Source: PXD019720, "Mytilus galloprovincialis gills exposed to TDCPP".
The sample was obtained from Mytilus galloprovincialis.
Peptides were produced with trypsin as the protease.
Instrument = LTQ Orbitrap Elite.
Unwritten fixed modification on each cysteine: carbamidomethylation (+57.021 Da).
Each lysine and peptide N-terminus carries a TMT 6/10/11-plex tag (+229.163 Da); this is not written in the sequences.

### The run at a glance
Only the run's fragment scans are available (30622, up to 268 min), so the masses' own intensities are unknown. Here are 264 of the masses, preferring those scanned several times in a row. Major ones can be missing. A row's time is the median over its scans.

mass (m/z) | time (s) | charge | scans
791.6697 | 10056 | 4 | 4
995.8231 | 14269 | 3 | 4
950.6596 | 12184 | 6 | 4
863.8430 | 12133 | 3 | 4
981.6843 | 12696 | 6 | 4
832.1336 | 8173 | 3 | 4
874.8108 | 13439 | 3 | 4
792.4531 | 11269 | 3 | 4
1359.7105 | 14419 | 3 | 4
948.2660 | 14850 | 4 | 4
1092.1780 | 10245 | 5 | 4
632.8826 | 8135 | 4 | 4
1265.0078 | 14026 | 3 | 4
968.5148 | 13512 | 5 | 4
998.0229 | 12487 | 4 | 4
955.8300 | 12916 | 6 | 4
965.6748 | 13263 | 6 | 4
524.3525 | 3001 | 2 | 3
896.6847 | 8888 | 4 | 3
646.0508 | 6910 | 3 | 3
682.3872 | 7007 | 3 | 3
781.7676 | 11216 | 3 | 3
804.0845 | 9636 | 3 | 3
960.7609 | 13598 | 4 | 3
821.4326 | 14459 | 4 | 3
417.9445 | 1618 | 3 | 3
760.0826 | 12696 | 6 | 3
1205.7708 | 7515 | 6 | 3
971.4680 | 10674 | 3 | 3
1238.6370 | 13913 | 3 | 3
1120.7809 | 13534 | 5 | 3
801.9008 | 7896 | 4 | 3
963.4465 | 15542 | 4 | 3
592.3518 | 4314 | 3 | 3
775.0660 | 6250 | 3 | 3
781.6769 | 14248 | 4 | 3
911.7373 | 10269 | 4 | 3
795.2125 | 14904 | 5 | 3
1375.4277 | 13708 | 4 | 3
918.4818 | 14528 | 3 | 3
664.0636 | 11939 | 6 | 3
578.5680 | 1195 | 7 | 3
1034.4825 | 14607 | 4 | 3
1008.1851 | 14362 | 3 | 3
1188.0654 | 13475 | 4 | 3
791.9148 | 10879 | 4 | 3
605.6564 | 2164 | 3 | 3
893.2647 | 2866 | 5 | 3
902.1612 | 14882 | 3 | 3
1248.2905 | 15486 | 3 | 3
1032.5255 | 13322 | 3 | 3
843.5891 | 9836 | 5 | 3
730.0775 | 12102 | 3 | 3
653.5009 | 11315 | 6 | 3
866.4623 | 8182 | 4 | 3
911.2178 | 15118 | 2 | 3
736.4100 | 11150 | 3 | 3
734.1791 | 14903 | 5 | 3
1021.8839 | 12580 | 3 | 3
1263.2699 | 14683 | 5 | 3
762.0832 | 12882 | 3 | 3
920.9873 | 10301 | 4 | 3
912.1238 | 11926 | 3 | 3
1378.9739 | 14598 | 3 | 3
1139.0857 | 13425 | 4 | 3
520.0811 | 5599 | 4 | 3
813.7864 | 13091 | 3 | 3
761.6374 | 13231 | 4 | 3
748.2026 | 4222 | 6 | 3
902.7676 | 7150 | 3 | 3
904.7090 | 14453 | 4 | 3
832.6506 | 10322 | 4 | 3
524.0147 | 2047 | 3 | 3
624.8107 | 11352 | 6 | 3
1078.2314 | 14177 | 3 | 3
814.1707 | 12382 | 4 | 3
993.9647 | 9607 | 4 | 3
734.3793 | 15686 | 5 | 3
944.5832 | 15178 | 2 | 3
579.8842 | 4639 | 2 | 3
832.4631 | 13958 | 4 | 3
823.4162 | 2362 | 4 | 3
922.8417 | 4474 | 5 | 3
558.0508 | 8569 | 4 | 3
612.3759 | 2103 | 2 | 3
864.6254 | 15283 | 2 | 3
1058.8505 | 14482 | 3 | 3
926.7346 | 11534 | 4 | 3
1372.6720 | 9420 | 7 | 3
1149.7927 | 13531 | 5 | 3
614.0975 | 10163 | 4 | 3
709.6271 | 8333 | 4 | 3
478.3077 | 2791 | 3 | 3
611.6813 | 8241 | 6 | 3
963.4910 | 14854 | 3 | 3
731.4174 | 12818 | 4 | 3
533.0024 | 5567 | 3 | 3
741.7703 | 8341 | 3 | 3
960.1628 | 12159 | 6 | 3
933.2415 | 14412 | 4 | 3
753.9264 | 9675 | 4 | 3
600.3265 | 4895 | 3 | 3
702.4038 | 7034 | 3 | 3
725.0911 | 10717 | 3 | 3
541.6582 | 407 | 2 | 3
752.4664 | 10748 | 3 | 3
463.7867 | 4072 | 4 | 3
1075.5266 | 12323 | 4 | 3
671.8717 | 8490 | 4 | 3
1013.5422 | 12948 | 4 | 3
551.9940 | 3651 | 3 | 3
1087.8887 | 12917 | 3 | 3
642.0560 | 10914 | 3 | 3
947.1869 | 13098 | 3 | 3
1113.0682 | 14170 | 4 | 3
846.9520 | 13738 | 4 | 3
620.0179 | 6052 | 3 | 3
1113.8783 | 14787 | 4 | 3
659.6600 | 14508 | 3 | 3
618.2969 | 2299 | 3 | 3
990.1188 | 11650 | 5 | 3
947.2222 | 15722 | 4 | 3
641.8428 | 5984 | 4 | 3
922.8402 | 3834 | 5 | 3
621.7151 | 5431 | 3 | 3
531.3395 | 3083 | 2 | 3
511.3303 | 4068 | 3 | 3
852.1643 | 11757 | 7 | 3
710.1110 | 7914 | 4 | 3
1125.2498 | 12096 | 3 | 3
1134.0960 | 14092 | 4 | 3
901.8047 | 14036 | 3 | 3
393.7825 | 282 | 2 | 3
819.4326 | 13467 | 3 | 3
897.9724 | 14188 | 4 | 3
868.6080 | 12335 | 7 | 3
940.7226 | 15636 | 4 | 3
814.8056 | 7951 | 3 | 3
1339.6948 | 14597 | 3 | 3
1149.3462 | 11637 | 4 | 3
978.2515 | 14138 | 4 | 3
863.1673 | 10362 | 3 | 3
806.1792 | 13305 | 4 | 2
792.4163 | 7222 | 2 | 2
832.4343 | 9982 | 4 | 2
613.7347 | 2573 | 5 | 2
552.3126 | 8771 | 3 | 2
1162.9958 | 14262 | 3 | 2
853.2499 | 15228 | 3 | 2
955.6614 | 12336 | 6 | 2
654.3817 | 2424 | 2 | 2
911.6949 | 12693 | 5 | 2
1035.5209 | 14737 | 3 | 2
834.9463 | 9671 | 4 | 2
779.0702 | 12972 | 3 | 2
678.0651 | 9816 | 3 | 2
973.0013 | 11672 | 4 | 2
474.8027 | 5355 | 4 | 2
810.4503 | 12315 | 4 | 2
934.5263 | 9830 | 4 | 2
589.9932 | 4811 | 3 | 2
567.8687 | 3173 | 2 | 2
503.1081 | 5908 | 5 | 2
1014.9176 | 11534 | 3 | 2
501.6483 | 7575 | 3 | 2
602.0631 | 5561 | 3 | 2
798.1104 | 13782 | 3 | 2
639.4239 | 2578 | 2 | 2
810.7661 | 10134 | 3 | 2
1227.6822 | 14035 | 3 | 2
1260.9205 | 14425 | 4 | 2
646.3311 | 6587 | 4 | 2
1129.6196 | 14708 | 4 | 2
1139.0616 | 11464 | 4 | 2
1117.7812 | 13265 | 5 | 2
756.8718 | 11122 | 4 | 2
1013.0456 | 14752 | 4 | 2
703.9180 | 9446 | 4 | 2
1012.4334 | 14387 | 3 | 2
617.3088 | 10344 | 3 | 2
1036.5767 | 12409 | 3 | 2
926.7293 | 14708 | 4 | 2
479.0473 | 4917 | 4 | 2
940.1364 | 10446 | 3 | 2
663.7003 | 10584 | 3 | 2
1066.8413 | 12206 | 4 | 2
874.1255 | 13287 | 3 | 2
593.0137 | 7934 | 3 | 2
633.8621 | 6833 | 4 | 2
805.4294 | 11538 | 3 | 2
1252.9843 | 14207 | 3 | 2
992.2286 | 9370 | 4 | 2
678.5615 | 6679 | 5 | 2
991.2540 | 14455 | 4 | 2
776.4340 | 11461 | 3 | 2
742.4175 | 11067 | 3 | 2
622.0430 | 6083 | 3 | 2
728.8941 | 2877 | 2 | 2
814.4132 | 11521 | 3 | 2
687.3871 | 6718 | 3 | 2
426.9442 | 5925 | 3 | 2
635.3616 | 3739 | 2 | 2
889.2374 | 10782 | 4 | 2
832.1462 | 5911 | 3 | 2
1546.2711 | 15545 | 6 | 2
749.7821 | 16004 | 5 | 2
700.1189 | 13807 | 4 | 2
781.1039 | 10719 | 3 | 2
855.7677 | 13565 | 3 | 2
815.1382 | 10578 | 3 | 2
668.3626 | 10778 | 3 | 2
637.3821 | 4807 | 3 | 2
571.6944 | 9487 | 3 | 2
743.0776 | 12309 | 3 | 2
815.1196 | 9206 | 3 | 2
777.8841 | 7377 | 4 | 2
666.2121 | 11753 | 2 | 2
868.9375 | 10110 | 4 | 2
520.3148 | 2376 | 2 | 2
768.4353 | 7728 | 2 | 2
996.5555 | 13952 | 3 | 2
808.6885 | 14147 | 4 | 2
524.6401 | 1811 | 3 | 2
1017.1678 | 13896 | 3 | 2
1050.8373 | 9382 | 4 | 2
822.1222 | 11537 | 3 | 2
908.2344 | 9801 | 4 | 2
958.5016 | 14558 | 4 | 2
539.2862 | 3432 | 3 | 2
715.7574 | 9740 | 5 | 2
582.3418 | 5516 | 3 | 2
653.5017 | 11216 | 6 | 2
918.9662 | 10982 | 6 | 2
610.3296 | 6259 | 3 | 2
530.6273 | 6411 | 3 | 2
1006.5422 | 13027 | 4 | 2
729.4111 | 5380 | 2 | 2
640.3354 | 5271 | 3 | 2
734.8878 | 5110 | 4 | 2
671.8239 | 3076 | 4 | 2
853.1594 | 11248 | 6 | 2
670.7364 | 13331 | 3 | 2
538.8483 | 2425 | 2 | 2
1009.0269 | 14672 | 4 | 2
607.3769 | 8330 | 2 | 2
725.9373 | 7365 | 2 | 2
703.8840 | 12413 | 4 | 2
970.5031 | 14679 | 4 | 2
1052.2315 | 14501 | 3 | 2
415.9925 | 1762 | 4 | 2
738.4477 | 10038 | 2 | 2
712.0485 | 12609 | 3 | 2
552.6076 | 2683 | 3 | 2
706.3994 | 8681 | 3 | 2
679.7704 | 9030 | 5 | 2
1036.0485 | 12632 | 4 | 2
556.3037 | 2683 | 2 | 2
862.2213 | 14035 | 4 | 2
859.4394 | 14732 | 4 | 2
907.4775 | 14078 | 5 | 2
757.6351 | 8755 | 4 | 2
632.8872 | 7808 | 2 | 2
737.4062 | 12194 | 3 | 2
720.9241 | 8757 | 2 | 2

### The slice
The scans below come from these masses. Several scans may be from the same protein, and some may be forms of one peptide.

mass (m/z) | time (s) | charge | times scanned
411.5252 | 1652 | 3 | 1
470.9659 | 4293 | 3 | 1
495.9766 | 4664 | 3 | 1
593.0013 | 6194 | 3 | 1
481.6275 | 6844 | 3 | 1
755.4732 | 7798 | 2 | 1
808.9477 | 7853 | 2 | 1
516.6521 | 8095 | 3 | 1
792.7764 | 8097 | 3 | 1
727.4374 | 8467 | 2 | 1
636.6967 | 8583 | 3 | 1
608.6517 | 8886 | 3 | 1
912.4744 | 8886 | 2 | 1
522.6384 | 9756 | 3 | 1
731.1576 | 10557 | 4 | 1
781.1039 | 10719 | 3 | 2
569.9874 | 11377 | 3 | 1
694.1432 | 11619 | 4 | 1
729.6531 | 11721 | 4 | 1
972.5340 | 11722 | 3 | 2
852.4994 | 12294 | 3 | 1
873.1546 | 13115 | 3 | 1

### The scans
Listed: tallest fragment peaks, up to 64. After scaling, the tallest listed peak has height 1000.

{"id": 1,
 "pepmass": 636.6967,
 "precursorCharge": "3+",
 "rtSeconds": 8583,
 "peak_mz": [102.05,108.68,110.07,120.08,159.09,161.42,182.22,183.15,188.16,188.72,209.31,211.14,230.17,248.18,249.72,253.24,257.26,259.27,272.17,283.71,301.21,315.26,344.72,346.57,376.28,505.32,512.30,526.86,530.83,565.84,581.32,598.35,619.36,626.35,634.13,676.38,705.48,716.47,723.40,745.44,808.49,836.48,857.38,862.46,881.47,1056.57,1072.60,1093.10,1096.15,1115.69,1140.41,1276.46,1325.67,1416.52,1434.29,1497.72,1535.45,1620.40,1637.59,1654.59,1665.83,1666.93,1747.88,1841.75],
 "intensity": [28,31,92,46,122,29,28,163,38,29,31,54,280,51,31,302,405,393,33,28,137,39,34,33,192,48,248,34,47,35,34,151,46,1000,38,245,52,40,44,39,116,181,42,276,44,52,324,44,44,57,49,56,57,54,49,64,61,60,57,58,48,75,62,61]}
Fragment matches: y1+ (376.28); y2+ (505.32); y3+ (619.36); y4+ (676.38); y5+ (862.46); y7+ (1072.60); b1+ (301.21); b3+ (512.30); b4+ (626.35); b5+ (723.40); b6+ (836.48); a4+ (598.35); a6+ (808.49); int PL-CO (183.15); int PL (211.14); E immonium (102.05); W immonium (159.09); whole tag (230.17)
Best match: APNNPLPIWGNEK (0.99)
From: Pre-mRNA-splicing factor 38 (MGAL_10B041270, A0A8B6FKA8)

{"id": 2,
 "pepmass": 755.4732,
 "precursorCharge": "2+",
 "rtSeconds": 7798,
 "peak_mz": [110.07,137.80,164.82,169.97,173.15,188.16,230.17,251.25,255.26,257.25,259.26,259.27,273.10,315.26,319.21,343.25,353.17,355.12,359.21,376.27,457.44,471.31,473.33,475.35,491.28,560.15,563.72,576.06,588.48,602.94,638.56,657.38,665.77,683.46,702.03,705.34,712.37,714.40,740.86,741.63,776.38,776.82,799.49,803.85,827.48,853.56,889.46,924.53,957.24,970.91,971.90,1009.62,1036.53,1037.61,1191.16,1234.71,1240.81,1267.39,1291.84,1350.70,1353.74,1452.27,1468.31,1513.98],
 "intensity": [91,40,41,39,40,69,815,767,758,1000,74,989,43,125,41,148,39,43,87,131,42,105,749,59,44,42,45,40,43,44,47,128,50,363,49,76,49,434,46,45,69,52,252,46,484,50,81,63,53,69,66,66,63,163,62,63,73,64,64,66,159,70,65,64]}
Fragment matches: y1+ (376.27); y2+ (473.33); y4+ (683.46); y6+ (853.56); b1+ (343.25); b2+ (471.31); b4+ (657.38); b5+ (714.40); b6+ (827.48); b7+ (924.53); b8+ (1037.61); a1+ (315.26); a6+ (799.49); a8+ (1009.62); whole tag (230.17)
Best match: IQGEGLPLPK (0.99)
From: DnaJ homolog subfamily B member 5 (MGAL_10B077170, A0A8B6FT00)
Looks chimeric with: EMQSALFVK (2+, m/z 755.94): y2+ (475.35); b4+ (705.34); b5+ (776.38); b6+ (889.46); b7+ (1036.53)

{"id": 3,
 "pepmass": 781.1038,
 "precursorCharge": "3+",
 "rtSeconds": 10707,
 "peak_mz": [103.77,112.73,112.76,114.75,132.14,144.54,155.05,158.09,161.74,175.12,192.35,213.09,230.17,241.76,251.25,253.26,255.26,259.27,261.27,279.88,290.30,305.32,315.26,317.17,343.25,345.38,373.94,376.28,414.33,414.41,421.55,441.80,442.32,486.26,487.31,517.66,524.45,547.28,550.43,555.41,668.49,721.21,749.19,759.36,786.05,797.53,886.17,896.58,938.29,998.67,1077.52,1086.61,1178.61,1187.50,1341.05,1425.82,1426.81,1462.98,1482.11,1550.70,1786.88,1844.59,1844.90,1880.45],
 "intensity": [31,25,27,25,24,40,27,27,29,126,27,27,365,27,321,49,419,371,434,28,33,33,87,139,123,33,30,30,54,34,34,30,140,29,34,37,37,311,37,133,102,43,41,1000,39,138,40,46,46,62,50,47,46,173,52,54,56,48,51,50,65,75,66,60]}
Fragment matches: y1+ (175.12); y3+ (547.28); y5+ (759.36); y9+ (1187.50); y12+ (1786.88); b1+ (343.25); b2+ (442.32); b3+ (555.41); b4+ (668.49); b5+ (797.53); y1-NH3+ (158.09); a1+ (315.26); a2+ (414.33); whole tag (230.17)
Best match: LVILEKPSEDPDWWR (0.99)
From: NCK adaptor protein 2 (MGAL_10B053519, A0A8B6DK55)

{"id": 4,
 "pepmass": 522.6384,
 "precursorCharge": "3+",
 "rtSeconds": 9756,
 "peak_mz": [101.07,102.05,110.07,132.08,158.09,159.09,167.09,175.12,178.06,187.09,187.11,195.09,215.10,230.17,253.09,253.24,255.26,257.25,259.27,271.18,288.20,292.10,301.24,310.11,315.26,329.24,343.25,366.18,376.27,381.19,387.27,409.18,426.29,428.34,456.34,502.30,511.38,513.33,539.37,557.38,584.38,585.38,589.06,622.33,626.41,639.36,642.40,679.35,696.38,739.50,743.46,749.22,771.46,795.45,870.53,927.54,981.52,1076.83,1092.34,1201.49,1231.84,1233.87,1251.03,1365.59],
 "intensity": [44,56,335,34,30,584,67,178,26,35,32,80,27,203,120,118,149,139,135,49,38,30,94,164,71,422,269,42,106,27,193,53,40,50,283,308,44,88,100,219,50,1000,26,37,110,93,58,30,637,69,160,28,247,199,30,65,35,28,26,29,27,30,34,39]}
Fragment matches: y1+ (175.12); y2+ (288.20); y3+ (387.27); y4+ (502.30); y5+ (639.36); y6+ (696.38); y7+ (795.45); y8+ (981.52); b1+ (343.25); b2+ (456.34); b3+ (585.38); b4+ (771.46); b5+ (870.53); b6+ (927.54); y1-NH3+ (158.09); y2-NH3+ (271.18); y5-NH3+ (622.33); y6-NH3+ (679.35); a1+ (315.26); a2+ (428.34); a3+ (557.38); a4+ (743.46); int GH-CO (167.09); int DV-CO (187.11); int GH (195.09); int DV (215.10); int HD (253.09); int GHD (310.11); int VGHD (409.18); E immonium (102.05); H immonium (110.07); W immonium (159.09); whole tag (230.17)
Best match: LLEWVGHDVLR (0.99)
From: arginine--tRNA ligase (MGAL_10B089618, A0A8B6FFP7)

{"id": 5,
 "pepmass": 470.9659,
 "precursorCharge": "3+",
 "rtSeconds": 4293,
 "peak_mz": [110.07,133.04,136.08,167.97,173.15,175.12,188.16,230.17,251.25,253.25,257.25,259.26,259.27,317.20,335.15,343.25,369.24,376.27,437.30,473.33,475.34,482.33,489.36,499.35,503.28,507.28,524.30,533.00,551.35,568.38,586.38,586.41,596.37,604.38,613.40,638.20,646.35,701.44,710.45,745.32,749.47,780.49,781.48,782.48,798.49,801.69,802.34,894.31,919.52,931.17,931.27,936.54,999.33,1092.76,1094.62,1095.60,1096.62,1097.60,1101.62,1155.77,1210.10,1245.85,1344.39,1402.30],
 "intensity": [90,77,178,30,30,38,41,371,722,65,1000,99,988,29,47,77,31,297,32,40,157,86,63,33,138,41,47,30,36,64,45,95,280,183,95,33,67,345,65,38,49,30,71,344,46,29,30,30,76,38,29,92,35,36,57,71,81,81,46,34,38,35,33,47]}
Fragment matches: y1+ (376.27); y2+ (475.34); y3+ (604.38); y4+ (701.44); y5+ (798.49); b2+ (499.35); b3+ (613.40); b4+ (710.45); b6+ (936.54); y3-H2O+ (586.38); y5-H2O+ (780.49); b2-NH3+ (482.33); b3-NH3+ (596.37); b6-NH3+ (919.52); whole tag (230.17)
Best match: RLNPPEVK (0.99)
From: Proteasome subunit alpha type-2 (MGAL_10B088787, A0A8B6EMV2)

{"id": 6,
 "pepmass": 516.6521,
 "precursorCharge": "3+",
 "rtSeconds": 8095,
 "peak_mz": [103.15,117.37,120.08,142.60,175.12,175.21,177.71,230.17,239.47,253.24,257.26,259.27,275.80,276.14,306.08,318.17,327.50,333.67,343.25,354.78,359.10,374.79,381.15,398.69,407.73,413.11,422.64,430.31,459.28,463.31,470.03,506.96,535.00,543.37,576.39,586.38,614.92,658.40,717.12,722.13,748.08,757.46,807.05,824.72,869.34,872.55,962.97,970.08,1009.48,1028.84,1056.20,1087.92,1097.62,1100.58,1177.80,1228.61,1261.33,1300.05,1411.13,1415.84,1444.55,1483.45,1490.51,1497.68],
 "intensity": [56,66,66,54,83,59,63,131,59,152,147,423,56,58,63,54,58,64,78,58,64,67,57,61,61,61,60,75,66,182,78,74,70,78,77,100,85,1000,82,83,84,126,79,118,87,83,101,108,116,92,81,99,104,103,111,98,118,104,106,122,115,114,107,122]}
Fragment matches: y2+ (463.31); y3+ (576.39); b1+ (343.25); b3+ (543.37); b4+ (658.40); b5+ (757.46); y6-H2O+ (872.55); whole tag (230.17)
Best match: LVTDVTNLSK (0.99)
From: H-type lectin domain-containing protein (MGAL_10B071515, A0A8B6G3T8)

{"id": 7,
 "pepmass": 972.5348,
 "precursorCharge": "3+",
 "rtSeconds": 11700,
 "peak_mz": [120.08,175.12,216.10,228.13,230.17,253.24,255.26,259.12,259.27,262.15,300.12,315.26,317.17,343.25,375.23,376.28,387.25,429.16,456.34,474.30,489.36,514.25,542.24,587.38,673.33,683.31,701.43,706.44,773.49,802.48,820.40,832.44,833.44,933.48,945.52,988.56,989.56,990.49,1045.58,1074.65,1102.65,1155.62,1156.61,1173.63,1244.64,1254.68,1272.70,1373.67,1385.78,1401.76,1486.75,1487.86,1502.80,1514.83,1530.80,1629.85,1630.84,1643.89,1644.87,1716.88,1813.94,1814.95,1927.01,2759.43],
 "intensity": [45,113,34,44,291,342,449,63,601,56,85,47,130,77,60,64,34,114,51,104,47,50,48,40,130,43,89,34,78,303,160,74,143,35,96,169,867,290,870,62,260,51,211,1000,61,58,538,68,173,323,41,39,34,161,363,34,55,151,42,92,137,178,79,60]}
Fragment matches: y1+ (175.12); y2+ (262.15); y3+ (375.23); y4+ (474.30); y5+ (587.38); y6+ (701.43); y7+ (802.48); y8+ (988.56); y9+ (1045.58); y10+ (1173.63); y11+ (1272.70); y12+ (1385.78); y13+ (1514.83); y14+ (1629.85); y15+ (1716.88); y16+ (1813.94); y17+ (1927.01); b3+ (773.49); b3++ (387.25); b5+ (989.56); b6+ (1102.65); b9+ (1401.76); b10+ (1530.80); b11+ (1643.89); y10-H2O+ (1155.62); y10-NH3+ (1156.61); y11-H2O+ (1254.68); a6+ (1074.65); a10+ (1502.80); int TN (216.10); int VQ (228.13); int PSD (300.12); int PSDE (429.16); int PSDEL (542.24); whole tag (230.17); y14+ isotope (1630.84); y16+ isotope (1814.95)
Best match: AKDTDLPSDELVQGWTNIVLSR (0.99)
From: Laminin G domain-containing protein (MGAL_10B092396A, A0A8B6CD52)

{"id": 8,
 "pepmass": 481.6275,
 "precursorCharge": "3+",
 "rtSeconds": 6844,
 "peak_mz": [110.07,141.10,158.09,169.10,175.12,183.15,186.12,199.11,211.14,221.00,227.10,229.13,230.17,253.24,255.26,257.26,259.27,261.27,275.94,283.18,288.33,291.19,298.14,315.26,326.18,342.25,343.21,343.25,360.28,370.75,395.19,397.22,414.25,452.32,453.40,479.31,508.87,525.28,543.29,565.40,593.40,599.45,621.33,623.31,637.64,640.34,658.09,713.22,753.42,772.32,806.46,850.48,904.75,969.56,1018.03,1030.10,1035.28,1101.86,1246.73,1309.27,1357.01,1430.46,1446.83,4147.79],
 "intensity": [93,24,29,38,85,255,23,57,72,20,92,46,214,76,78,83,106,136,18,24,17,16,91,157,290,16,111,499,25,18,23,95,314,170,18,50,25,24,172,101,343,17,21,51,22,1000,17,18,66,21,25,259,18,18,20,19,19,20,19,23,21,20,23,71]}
Fragment matches: y1+ (175.12); y3+ (343.21); y4+ (414.25); y5+ (543.29); y6+ (640.34); y7+ (753.42); y8+ (850.48); b1+ (343.25); b3+ (593.40); y1-NH3+ (158.09); y2-NH3+ (229.13); y3-NH3+ (326.18); y4-NH3+ (397.22); y5-H2O+ (525.28); y6-NH3+ (623.31); a1+ (315.26); a2+ (452.32); a3+ (565.40); int AP-CO (141.10); int AP (169.10); int IP-CO (183.15); int PE-CO (199.11); int IP (211.14); int PE (227.10); int PEA (298.14); int PEAP (395.19); H immonium (110.07); whole tag (230.17)
Best match: IHIPLPEAPAR (0.99)
From: vesicle-fusing ATPase (MGAL_10B041428, A0A8B6GF72)

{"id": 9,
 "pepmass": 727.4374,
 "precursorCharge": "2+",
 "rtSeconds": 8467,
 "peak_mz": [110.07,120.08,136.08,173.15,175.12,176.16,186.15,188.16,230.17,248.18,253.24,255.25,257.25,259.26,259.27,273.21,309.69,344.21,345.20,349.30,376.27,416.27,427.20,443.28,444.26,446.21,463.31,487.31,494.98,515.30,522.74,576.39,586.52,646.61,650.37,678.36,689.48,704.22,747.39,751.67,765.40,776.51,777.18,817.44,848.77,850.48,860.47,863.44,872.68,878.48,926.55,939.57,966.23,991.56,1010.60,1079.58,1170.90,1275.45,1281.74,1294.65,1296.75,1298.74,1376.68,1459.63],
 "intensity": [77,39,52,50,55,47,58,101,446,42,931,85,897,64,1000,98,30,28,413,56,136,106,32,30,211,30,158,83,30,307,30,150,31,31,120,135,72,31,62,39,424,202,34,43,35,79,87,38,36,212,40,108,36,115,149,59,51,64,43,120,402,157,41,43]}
Fragment matches: y1+ (376.27); y2+ (463.31); y3+ (576.39); y4+ (689.48); y5+ (776.51); y6+ (939.57); y7+ (1010.60); b1+ (345.20); b2+ (444.26); b3+ (515.30); b4+ (678.36); b5+ (765.40); b6+ (878.48); b7+ (991.56); b5-H2O+ (747.39); b6-H2O+ (860.47); a2+ (416.27); a3+ (487.31); a4+ (650.37); a6+ (850.48); Y immonium (136.08); whole tag (230.17)
Best match: DVAYSLLSK (0.99)
From: Fibronectin type-III domain-containing protein (MGAL_10B064184, A0A8B6H5W1)

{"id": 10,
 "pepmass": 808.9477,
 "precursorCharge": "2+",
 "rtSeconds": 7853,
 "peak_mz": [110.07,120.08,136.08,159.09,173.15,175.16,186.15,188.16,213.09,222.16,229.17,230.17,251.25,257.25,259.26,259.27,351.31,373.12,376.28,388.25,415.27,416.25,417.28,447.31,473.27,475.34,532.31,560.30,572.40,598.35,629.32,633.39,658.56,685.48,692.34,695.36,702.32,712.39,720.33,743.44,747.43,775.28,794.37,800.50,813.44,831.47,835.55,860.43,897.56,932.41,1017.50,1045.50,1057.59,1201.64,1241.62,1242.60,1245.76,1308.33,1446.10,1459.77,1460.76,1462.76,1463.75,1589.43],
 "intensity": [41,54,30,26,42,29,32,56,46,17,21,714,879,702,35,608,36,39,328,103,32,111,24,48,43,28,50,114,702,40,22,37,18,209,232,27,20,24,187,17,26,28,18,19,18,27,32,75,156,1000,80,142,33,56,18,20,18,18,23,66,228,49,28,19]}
Fragment matches: y1+ (376.28); y2+ (475.34); y3+ (572.40); y4+ (685.48); y5+ (800.50); y6+ (897.56); y7+ (1057.59); y9+ (1201.64); b1+ (416.25); b2+ (473.27); b3+ (560.30); b4+ (720.33); b6+ (932.41); b7+ (1045.50); b9+ (1241.62); b4-H2O+ (702.32); a1+ (388.25); a3+ (532.31); a4+ (692.34); a7+ (1017.50); int PD (213.09); int CPD (373.12); W immonium (159.09); whole tag (230.17)
Best match: WGSCPDIPVK (0.99)
From: Apolipoprotein D (MGAL_10B054425, A0A8B6EI55)

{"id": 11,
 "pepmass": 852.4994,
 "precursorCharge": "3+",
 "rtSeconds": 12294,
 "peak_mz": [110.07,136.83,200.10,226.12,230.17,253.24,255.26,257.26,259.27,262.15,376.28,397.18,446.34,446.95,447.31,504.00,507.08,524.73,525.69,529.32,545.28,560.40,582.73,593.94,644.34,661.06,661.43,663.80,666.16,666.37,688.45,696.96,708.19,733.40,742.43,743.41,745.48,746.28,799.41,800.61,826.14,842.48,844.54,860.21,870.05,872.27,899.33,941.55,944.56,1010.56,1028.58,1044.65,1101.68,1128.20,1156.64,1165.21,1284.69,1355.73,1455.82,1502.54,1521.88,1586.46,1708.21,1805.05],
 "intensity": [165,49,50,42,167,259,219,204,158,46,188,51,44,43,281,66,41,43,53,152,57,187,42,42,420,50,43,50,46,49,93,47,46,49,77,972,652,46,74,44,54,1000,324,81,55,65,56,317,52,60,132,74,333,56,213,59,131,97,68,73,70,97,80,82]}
Fragment matches: y1+ (376.28); y2+ (447.31); y3+ (560.40); y4+ (688.45); y5+ (745.48); y6+ (844.54); y8+ (1044.65); y9+ (1101.68); b3+ (545.28); b4+ (644.34); b5+ (743.41); b6+ (842.48); b7+ (941.55); b8+ (1028.58); b10+ (1156.64); b12+ (1284.69); b13+ (1355.73); b8-H2O+ (1010.56); int GAA (200.10); whole tag (230.17)
Best match: EGEVVVVSGAAGAVGSLVGQIAK (0.99)
From: Prostaglandin reductase 1 (MGAL_10B049295, A0A8B6GK88)

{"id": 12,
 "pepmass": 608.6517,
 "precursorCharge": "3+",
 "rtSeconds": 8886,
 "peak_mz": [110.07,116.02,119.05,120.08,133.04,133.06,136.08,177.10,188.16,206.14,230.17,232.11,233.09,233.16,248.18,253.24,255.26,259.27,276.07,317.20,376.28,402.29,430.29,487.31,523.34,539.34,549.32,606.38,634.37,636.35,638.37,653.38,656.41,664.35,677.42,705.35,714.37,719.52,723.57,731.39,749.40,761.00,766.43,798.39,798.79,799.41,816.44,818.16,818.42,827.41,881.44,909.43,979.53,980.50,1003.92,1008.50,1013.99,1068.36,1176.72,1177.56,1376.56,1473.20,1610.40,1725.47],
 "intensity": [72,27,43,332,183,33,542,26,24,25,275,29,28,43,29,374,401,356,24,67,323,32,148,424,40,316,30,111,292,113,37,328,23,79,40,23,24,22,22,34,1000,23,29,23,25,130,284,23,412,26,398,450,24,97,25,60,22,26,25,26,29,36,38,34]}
Fragment matches: y1+ (376.28); y2+ (539.34); y3+ (653.38); y4+ (816.44); b1+ (317.20); b2+ (430.29); b3+ (487.31); b4+ (634.37); b5+ (749.40); b6+ (909.43); b7+ (1008.50); y3-NH3+ (636.35); y4-NH3+ (799.41); b5-H2O+ (731.39); a2+ (402.29); a4+ (606.38); a6+ (881.44); a7+ (980.50); int DC (276.07); F immonium (120.08); C(cam) immonium (133.04); Y immonium (136.08); whole tag (230.17)
Best match: SLGFDCVYNYK (0.99)
From: Prostaglandin reductase 1 (MGAL_10B049295, A0A8B6GK88)

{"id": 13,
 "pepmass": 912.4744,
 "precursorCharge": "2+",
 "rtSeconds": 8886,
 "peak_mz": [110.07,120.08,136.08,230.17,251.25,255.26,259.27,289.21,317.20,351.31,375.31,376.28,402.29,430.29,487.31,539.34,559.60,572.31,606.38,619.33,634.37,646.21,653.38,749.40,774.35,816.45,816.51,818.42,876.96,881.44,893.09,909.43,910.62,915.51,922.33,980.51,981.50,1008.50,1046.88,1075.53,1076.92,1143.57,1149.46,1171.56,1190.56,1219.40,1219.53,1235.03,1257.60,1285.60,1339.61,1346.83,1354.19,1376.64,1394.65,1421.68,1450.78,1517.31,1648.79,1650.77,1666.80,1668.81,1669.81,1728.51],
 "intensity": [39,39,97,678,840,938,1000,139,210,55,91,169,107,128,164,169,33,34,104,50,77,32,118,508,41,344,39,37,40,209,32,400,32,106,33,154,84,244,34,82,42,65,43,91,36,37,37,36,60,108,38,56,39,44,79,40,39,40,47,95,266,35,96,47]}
Same neutral mass as scan 12, at another charge and at about the same time. The peaks in common include that scan's b4+, b5+, b6+, b7+, y1+, y2+, y3+ and y4+.
Fragment matches: y1+ (376.28); y2+ (539.34); y3+ (653.38); y4+ (816.45); y5+ (915.51); y6+ (1075.53); y7+ (1190.56); y9+ (1394.65); b1+ (317.20); b2+ (430.29); b3+ (487.31); b4+ (634.37); b5+ (749.40); b6+ (909.43); b7+ (1008.50); b8+ (1171.56); b9+ (1285.60); y9-H2O+ (1376.64); a1+ (289.21); a2+ (402.29); a4+ (606.38); a6+ (881.44); a7+ (980.51); a8+ (1143.57); F immonium (120.08); Y immonium (136.08); whole tag (230.17)
Best match: SLGFDCVYNYK (0.99)
From: Prostaglandin reductase 1 (MGAL_10B049295, A0A8B6GK88)

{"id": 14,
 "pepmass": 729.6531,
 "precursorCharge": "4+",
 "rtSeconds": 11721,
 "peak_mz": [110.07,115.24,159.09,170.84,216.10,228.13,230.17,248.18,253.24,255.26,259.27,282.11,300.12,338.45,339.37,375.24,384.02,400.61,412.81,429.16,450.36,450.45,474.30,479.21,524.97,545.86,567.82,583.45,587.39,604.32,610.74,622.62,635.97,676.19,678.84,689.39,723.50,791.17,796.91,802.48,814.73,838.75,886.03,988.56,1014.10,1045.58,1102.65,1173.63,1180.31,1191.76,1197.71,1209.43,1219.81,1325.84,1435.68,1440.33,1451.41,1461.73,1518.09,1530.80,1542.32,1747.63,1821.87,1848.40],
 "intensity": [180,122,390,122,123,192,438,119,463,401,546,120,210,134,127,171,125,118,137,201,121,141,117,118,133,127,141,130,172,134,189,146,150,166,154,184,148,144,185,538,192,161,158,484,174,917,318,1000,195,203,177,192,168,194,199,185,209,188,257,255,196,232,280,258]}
The same neutral mass as scan 7, in a different charge state and at about the same time. Shared peaks include scan 7's b10+, y3+, y4+, y5+, y7+, y8+, y9+ and y10+.
Fragment matches: y3+ (375.24); y4+ (474.30); y5+ (587.39); y7+ (802.48); y8+ (988.56); y9+ (1045.58); y10+ (1173.63); b6+ (1102.65); b10+ (1530.80); int PSD-H2O (282.11); int PSD (300.12); int PSDE (429.16); W immonium (159.09); whole tag (230.17)
Best match: AKDTDLPSDELVQGWTNIVLSR (0.90)
From: Laminin G domain-containing protein (MGAL_10B092396A, A0A8B6CD52)

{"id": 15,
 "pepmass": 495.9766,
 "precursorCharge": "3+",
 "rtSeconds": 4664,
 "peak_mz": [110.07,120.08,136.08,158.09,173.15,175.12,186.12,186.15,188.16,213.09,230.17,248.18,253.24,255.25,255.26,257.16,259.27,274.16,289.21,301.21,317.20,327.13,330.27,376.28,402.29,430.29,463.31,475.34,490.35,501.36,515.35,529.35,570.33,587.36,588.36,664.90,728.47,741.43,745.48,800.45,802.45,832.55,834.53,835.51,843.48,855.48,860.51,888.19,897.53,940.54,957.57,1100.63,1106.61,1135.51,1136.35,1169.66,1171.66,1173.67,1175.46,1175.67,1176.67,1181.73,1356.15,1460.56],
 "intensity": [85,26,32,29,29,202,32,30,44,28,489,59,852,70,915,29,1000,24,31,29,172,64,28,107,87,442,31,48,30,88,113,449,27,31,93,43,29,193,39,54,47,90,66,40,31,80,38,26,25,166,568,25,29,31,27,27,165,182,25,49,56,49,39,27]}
Fragment matches: y1+ (175.12); y4+ (745.48); y5+ (860.51); y6+ (957.57); b1+ (317.20); b2+ (430.29); b3+ (529.35); b5+ (741.43); b6+ (855.48); y1-NH3+ (158.09); y2-NH3+ (515.35); y4-NH3+ (728.47); y5-NH3+ (843.48); y6-NH3+ (940.54); a1+ (289.21); a2+ (402.29); a3+ (501.36); int PDN (327.13); whole tag (230.17)
Best match: SLVPDNVKR (0.99)
From: Transcription and mRNA export factor ENY2 (MGAL_10B004158, A0A8B6C6N7)

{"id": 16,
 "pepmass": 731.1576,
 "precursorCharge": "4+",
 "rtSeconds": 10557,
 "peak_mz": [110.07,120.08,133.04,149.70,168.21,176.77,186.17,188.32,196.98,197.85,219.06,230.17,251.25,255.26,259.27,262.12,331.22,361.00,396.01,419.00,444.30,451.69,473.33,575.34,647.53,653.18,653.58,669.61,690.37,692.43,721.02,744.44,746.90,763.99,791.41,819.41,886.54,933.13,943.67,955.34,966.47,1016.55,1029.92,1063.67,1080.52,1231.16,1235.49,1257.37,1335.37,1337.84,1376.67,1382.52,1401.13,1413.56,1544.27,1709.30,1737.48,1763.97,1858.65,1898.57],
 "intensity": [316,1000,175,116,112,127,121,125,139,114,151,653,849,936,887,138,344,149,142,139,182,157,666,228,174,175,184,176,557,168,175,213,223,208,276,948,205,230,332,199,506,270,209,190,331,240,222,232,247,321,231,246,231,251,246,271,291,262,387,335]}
Fragment matches: y2+ (473.33); y4+ (943.67); b1+ (331.22); b2+ (444.30); b3+ (575.34); b4+ (690.37); b5+ (819.41); b6+ (966.47); b7+ (1080.52); a5+ (791.41); F immonium (120.08); C(cam) immonium (133.04); whole tag (230.17)
Best match: TIMDEFNATNCPELILKPK (0.99)
From: Caspase 3/7-2 (F2XEX0)

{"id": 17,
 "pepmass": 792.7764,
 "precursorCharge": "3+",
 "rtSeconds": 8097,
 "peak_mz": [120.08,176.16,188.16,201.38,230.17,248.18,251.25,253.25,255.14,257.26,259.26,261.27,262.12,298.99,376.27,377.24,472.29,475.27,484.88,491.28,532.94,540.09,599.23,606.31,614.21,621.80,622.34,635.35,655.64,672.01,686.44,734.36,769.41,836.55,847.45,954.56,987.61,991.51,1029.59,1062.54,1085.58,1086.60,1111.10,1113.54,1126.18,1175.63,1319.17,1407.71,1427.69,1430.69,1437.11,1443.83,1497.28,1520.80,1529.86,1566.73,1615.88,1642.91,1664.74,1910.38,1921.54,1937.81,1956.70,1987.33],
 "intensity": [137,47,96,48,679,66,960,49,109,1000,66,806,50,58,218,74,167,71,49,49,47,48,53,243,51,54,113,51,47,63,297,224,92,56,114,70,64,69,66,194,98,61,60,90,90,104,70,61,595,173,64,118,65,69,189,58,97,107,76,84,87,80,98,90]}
Fragment matches: y1+ (376.27); y4+ (686.44); y12+ (1529.86); b1+ (377.24); b2+ (491.28); b3+ (606.31); b4+ (734.36); b5+ (847.45); b7+ (991.51); b8+ (1062.54); b9+ (1175.63); y6-NH3+ (954.56); y7-NH3+ (1085.58); F immonium (120.08); whole tag (230.17)
Best match: FNDQISGAIVMERPNVK (0.99)
From: vesicle-fusing ATPase (MGAL_10B041428, A0A8B6GF72)

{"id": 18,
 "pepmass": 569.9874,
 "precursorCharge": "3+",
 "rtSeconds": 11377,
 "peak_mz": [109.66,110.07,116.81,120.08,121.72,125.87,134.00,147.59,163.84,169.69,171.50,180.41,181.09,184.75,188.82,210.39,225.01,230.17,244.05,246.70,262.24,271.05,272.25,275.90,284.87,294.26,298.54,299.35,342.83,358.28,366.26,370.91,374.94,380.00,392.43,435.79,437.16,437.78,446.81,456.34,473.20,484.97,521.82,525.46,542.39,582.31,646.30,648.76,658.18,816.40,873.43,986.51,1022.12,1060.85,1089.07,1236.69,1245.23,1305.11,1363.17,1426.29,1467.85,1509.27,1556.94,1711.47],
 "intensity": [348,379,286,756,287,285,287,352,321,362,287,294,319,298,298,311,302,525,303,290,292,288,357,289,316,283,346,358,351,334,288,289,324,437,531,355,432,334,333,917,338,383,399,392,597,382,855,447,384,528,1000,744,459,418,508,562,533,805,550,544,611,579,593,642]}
Fragment matches: b3+ (646.30); b5+ (816.40); b6+ (873.43); b7+ (986.51); F immonium (120.08); whole tag (230.17)
Best match: WDDVAGLFQAK (0.85); else other (0.15)
From: vesicle-fusing ATPase (MGAL_10B041428, A0A8B6GF72)

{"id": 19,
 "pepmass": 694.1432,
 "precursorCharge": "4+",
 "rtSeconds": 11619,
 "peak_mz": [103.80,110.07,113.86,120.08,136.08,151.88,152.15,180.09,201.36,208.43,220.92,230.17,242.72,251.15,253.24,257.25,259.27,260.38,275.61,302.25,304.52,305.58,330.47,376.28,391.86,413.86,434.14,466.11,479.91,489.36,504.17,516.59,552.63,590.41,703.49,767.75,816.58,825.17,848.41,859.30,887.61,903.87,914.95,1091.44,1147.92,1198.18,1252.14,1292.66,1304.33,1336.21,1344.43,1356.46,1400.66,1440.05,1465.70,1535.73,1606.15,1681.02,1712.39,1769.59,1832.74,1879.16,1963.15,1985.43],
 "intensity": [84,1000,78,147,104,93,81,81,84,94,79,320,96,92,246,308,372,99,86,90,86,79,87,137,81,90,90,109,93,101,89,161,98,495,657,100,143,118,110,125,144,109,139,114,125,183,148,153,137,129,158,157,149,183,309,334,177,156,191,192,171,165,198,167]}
Fragment matches: y1+ (376.28); y2+ (489.36); y3+ (590.41); y4+ (703.49); y5+ (816.58); y6+ (887.61); b11+ (1535.73); b5-NH3+ (848.41); H immonium (110.07); Y immonium (136.08); whole tag (230.17)
Best match: RYSDNLELEDAIHTAILTLK (0.90)
From: Proteasome subunit alpha type-2 (MGAL_10B088787, A0A8B6EMV2)

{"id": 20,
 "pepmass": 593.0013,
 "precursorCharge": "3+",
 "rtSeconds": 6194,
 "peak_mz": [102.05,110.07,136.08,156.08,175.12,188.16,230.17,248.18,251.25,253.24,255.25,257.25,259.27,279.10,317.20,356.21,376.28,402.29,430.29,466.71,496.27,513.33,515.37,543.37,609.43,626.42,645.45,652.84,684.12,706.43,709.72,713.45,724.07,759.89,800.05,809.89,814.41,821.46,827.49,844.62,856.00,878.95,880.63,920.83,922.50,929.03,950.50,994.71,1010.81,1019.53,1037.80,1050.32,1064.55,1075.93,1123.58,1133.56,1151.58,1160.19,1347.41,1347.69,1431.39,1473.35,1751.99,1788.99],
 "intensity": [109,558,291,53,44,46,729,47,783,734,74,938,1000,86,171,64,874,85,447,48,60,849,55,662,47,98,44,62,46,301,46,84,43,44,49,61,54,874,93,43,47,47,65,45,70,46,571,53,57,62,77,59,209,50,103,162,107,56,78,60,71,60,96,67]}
Fragment matches: y1+ (376.28); y2+ (513.33); y3+ (626.42); y4+ (713.45); y5+ (827.49); b1+ (317.20); b2+ (430.29); b3+ (543.37); b4+ (706.43); b5+ (821.46); b6+ (950.50); b7+ (1064.55); b8+ (1151.58); b8-H2O+ (1133.56); a2+ (402.29); a3+ (515.37); a6+ (922.50); a8+ (1123.58); int YD (279.10); E immonium (102.05); H immonium (110.07); Y immonium (136.08); whole tag (230.17)
Best match: SILYDENSIHK (0.99)
From: Proteasome subunit alpha type-2 (MGAL_10B088787, A0A8B6EMV2)

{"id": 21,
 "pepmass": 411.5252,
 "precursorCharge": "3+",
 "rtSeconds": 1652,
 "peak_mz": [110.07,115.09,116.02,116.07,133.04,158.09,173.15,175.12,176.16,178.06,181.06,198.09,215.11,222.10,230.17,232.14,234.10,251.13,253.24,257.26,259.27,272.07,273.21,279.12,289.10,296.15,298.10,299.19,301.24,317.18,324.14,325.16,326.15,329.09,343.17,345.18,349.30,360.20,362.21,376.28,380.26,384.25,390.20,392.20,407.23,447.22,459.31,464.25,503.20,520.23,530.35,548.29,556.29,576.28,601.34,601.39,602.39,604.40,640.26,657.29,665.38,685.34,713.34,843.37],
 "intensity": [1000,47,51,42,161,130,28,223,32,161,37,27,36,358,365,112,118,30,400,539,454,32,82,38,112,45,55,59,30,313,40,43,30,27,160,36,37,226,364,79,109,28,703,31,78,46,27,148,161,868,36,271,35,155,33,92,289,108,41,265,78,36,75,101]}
Fragment matches: y1+ (175.12); y2+ (232.14); y3+ (360.20); y4+ (520.23); y5+ (657.29); y6+ (843.37); b1+ (390.20); b2+ (576.28); b3+ (713.34); y1-NH3+ (158.09); y2-NH3+ (215.11); y3-NH3+ (343.17); y4-NH3+ (503.20); y5-NH3+ (640.26); a1+ (362.21); a2+ (548.29); a3+ (685.34); int CQ (289.10); int WH-CO (296.15); int HC (298.10); int WH (324.14); H immonium (110.07); C(cam) immonium (133.04); whole tag (230.17)
Best match: CWHCQGR (0.99)
From: Protein SSUH2 homolog (MGAL_10B031343, A0A8B6BW57)

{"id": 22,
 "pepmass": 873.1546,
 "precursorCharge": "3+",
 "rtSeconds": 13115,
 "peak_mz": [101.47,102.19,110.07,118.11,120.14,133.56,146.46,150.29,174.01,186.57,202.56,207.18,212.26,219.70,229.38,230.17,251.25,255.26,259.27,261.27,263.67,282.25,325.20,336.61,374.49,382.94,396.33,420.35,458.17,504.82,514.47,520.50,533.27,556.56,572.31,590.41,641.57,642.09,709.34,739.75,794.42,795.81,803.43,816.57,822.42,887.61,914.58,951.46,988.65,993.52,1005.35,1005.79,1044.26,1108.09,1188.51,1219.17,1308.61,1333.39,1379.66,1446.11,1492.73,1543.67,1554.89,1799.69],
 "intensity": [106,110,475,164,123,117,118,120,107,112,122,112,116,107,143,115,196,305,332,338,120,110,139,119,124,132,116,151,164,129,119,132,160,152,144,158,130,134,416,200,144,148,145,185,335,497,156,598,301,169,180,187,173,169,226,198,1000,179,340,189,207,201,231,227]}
Against scan 19, this peptide measures about 156.10 Da lighter. Shared peaks include that scan's y3+, y5+ and y6+. Moved by the same mass: that scan's b11+ to 1379.66 (b10+ here).
Fragment matches: y3+ (590.41); y5+ (816.57); y6+ (887.61); y7+ (988.65); b4+ (709.34); b5+ (822.42); b6+ (951.46); b9+ (1308.61); b10+ (1379.66); b11+ (1492.73); a5+ (794.42); H immonium (110.07); whole tag (230.17)
Best match: YSDNLELEDAIHTAILTLK (0.99)
From: Proteasome subunit alpha type-2 (MGAL_10B088787, A0A8B6EMV2)

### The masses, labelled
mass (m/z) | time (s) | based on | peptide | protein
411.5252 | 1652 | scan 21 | CWHCQGR | Protein SSUH2 homolog (A0A8B6BW57)
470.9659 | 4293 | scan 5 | RLNPPEVK | Proteasome subunit alpha type-2 (A0A8B6EMV2)
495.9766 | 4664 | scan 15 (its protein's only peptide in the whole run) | SLVPDNVKR | Transcription and mRNA export factor ENY2 (A0A8B6C6N7) (rests on one peptide)
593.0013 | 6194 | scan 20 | SILYDENSIHK | Proteasome subunit alpha type-2 (A0A8B6EMV2)
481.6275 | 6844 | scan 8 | IHIPLPEAPAR | vesicle-fusing ATPase (A0A8B6GF72)
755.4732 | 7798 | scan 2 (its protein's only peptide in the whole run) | IQGEGLPLPK | DnaJ homolog subfamily B member 5 (A0A8B6FT00) (rests on one peptide)
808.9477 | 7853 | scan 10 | WGSCPDIPVK | Apolipoprotein D (A0A8B6EI55)
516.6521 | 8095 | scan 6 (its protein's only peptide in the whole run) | LVTDVTNLSK | H-type lectin domain-containing protein (A0A8B6G3T8) (rests on one peptide)
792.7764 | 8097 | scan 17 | FNDQISGAIVMERPNVK | vesicle-fusing ATPase (A0A8B6GF72)
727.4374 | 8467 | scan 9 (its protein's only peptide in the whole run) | DVAYSLLSK | Fibronectin type-III domain-containing protein (A0A8B6H5W1) (rests on one peptide)
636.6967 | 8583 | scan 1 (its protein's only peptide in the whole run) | APNNPLPIWGNEK | Pre-mRNA-splicing factor 38 (A0A8B6FKA8) (rests on one peptide)
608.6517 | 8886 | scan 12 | SLGFDCVYNYK | Prostaglandin reductase 1 (A0A8B6GK88)
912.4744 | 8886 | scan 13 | SLGFDCVYNYK | Prostaglandin reductase 1 (A0A8B6GK88)
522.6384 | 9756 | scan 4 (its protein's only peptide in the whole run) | LLEWVGHDVLR | arginine--tRNA ligase (A0A8B6FFP7) (rests on one peptide)
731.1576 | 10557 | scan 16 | TIMDEFNATNCPELILKPK | Caspase 3/7-2 (F2XEX0)
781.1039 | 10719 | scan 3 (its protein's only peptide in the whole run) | LVILEKPSEDPDWWR | NCK adaptor protein 2 (A0A8B6DK55) (rests on one peptide)
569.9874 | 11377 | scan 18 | WDDVAGLFQAK | vesicle-fusing ATPase (A0A8B6GF72)
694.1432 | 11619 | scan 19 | RYSDNLELEDAIHTAILTLK | Proteasome subunit alpha type-2 (A0A8B6EMV2)
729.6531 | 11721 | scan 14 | AKDTDLPSDELVQGWTNIVLSR | Laminin G domain-containing protein (A0A8B6CD52)
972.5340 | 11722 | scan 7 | AKDTDLPSDELVQGWTNIVLSR | Laminin G domain-containing protein (A0A8B6CD52)
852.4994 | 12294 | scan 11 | EGEVVVVSGAAGAVGSLVGQIAK | Prostaglandin reductase 1 (A0A8B6GK88)
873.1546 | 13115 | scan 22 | YSDNLELEDAIHTAILTLK | Proteasome subunit alpha type-2 (A0A8B6EMV2)

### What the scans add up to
- Scans 5, 19, 20 and 22: 4 peptides of Proteasome subunit alpha type-2 (MGAL_10B088787, A0A8B6EMV2). These scans cover residues 57-67, 182-201 and 225-232 of its 239 residues.
- Scans 8, 17 and 18: 3 peptides of vesicle-fusing ATPase (MGAL_10B041428, A0A8B6GF72). These scans cover residues 132-159 and 312-322 of its 460 residues.
- Scans 11, 12 and 13: 2 peptides of Prostaglandin reductase 1 (MGAL_10B049295, A0A8B6GK88). These scans cover residues 140-162 and 183-193 of its 326 residues.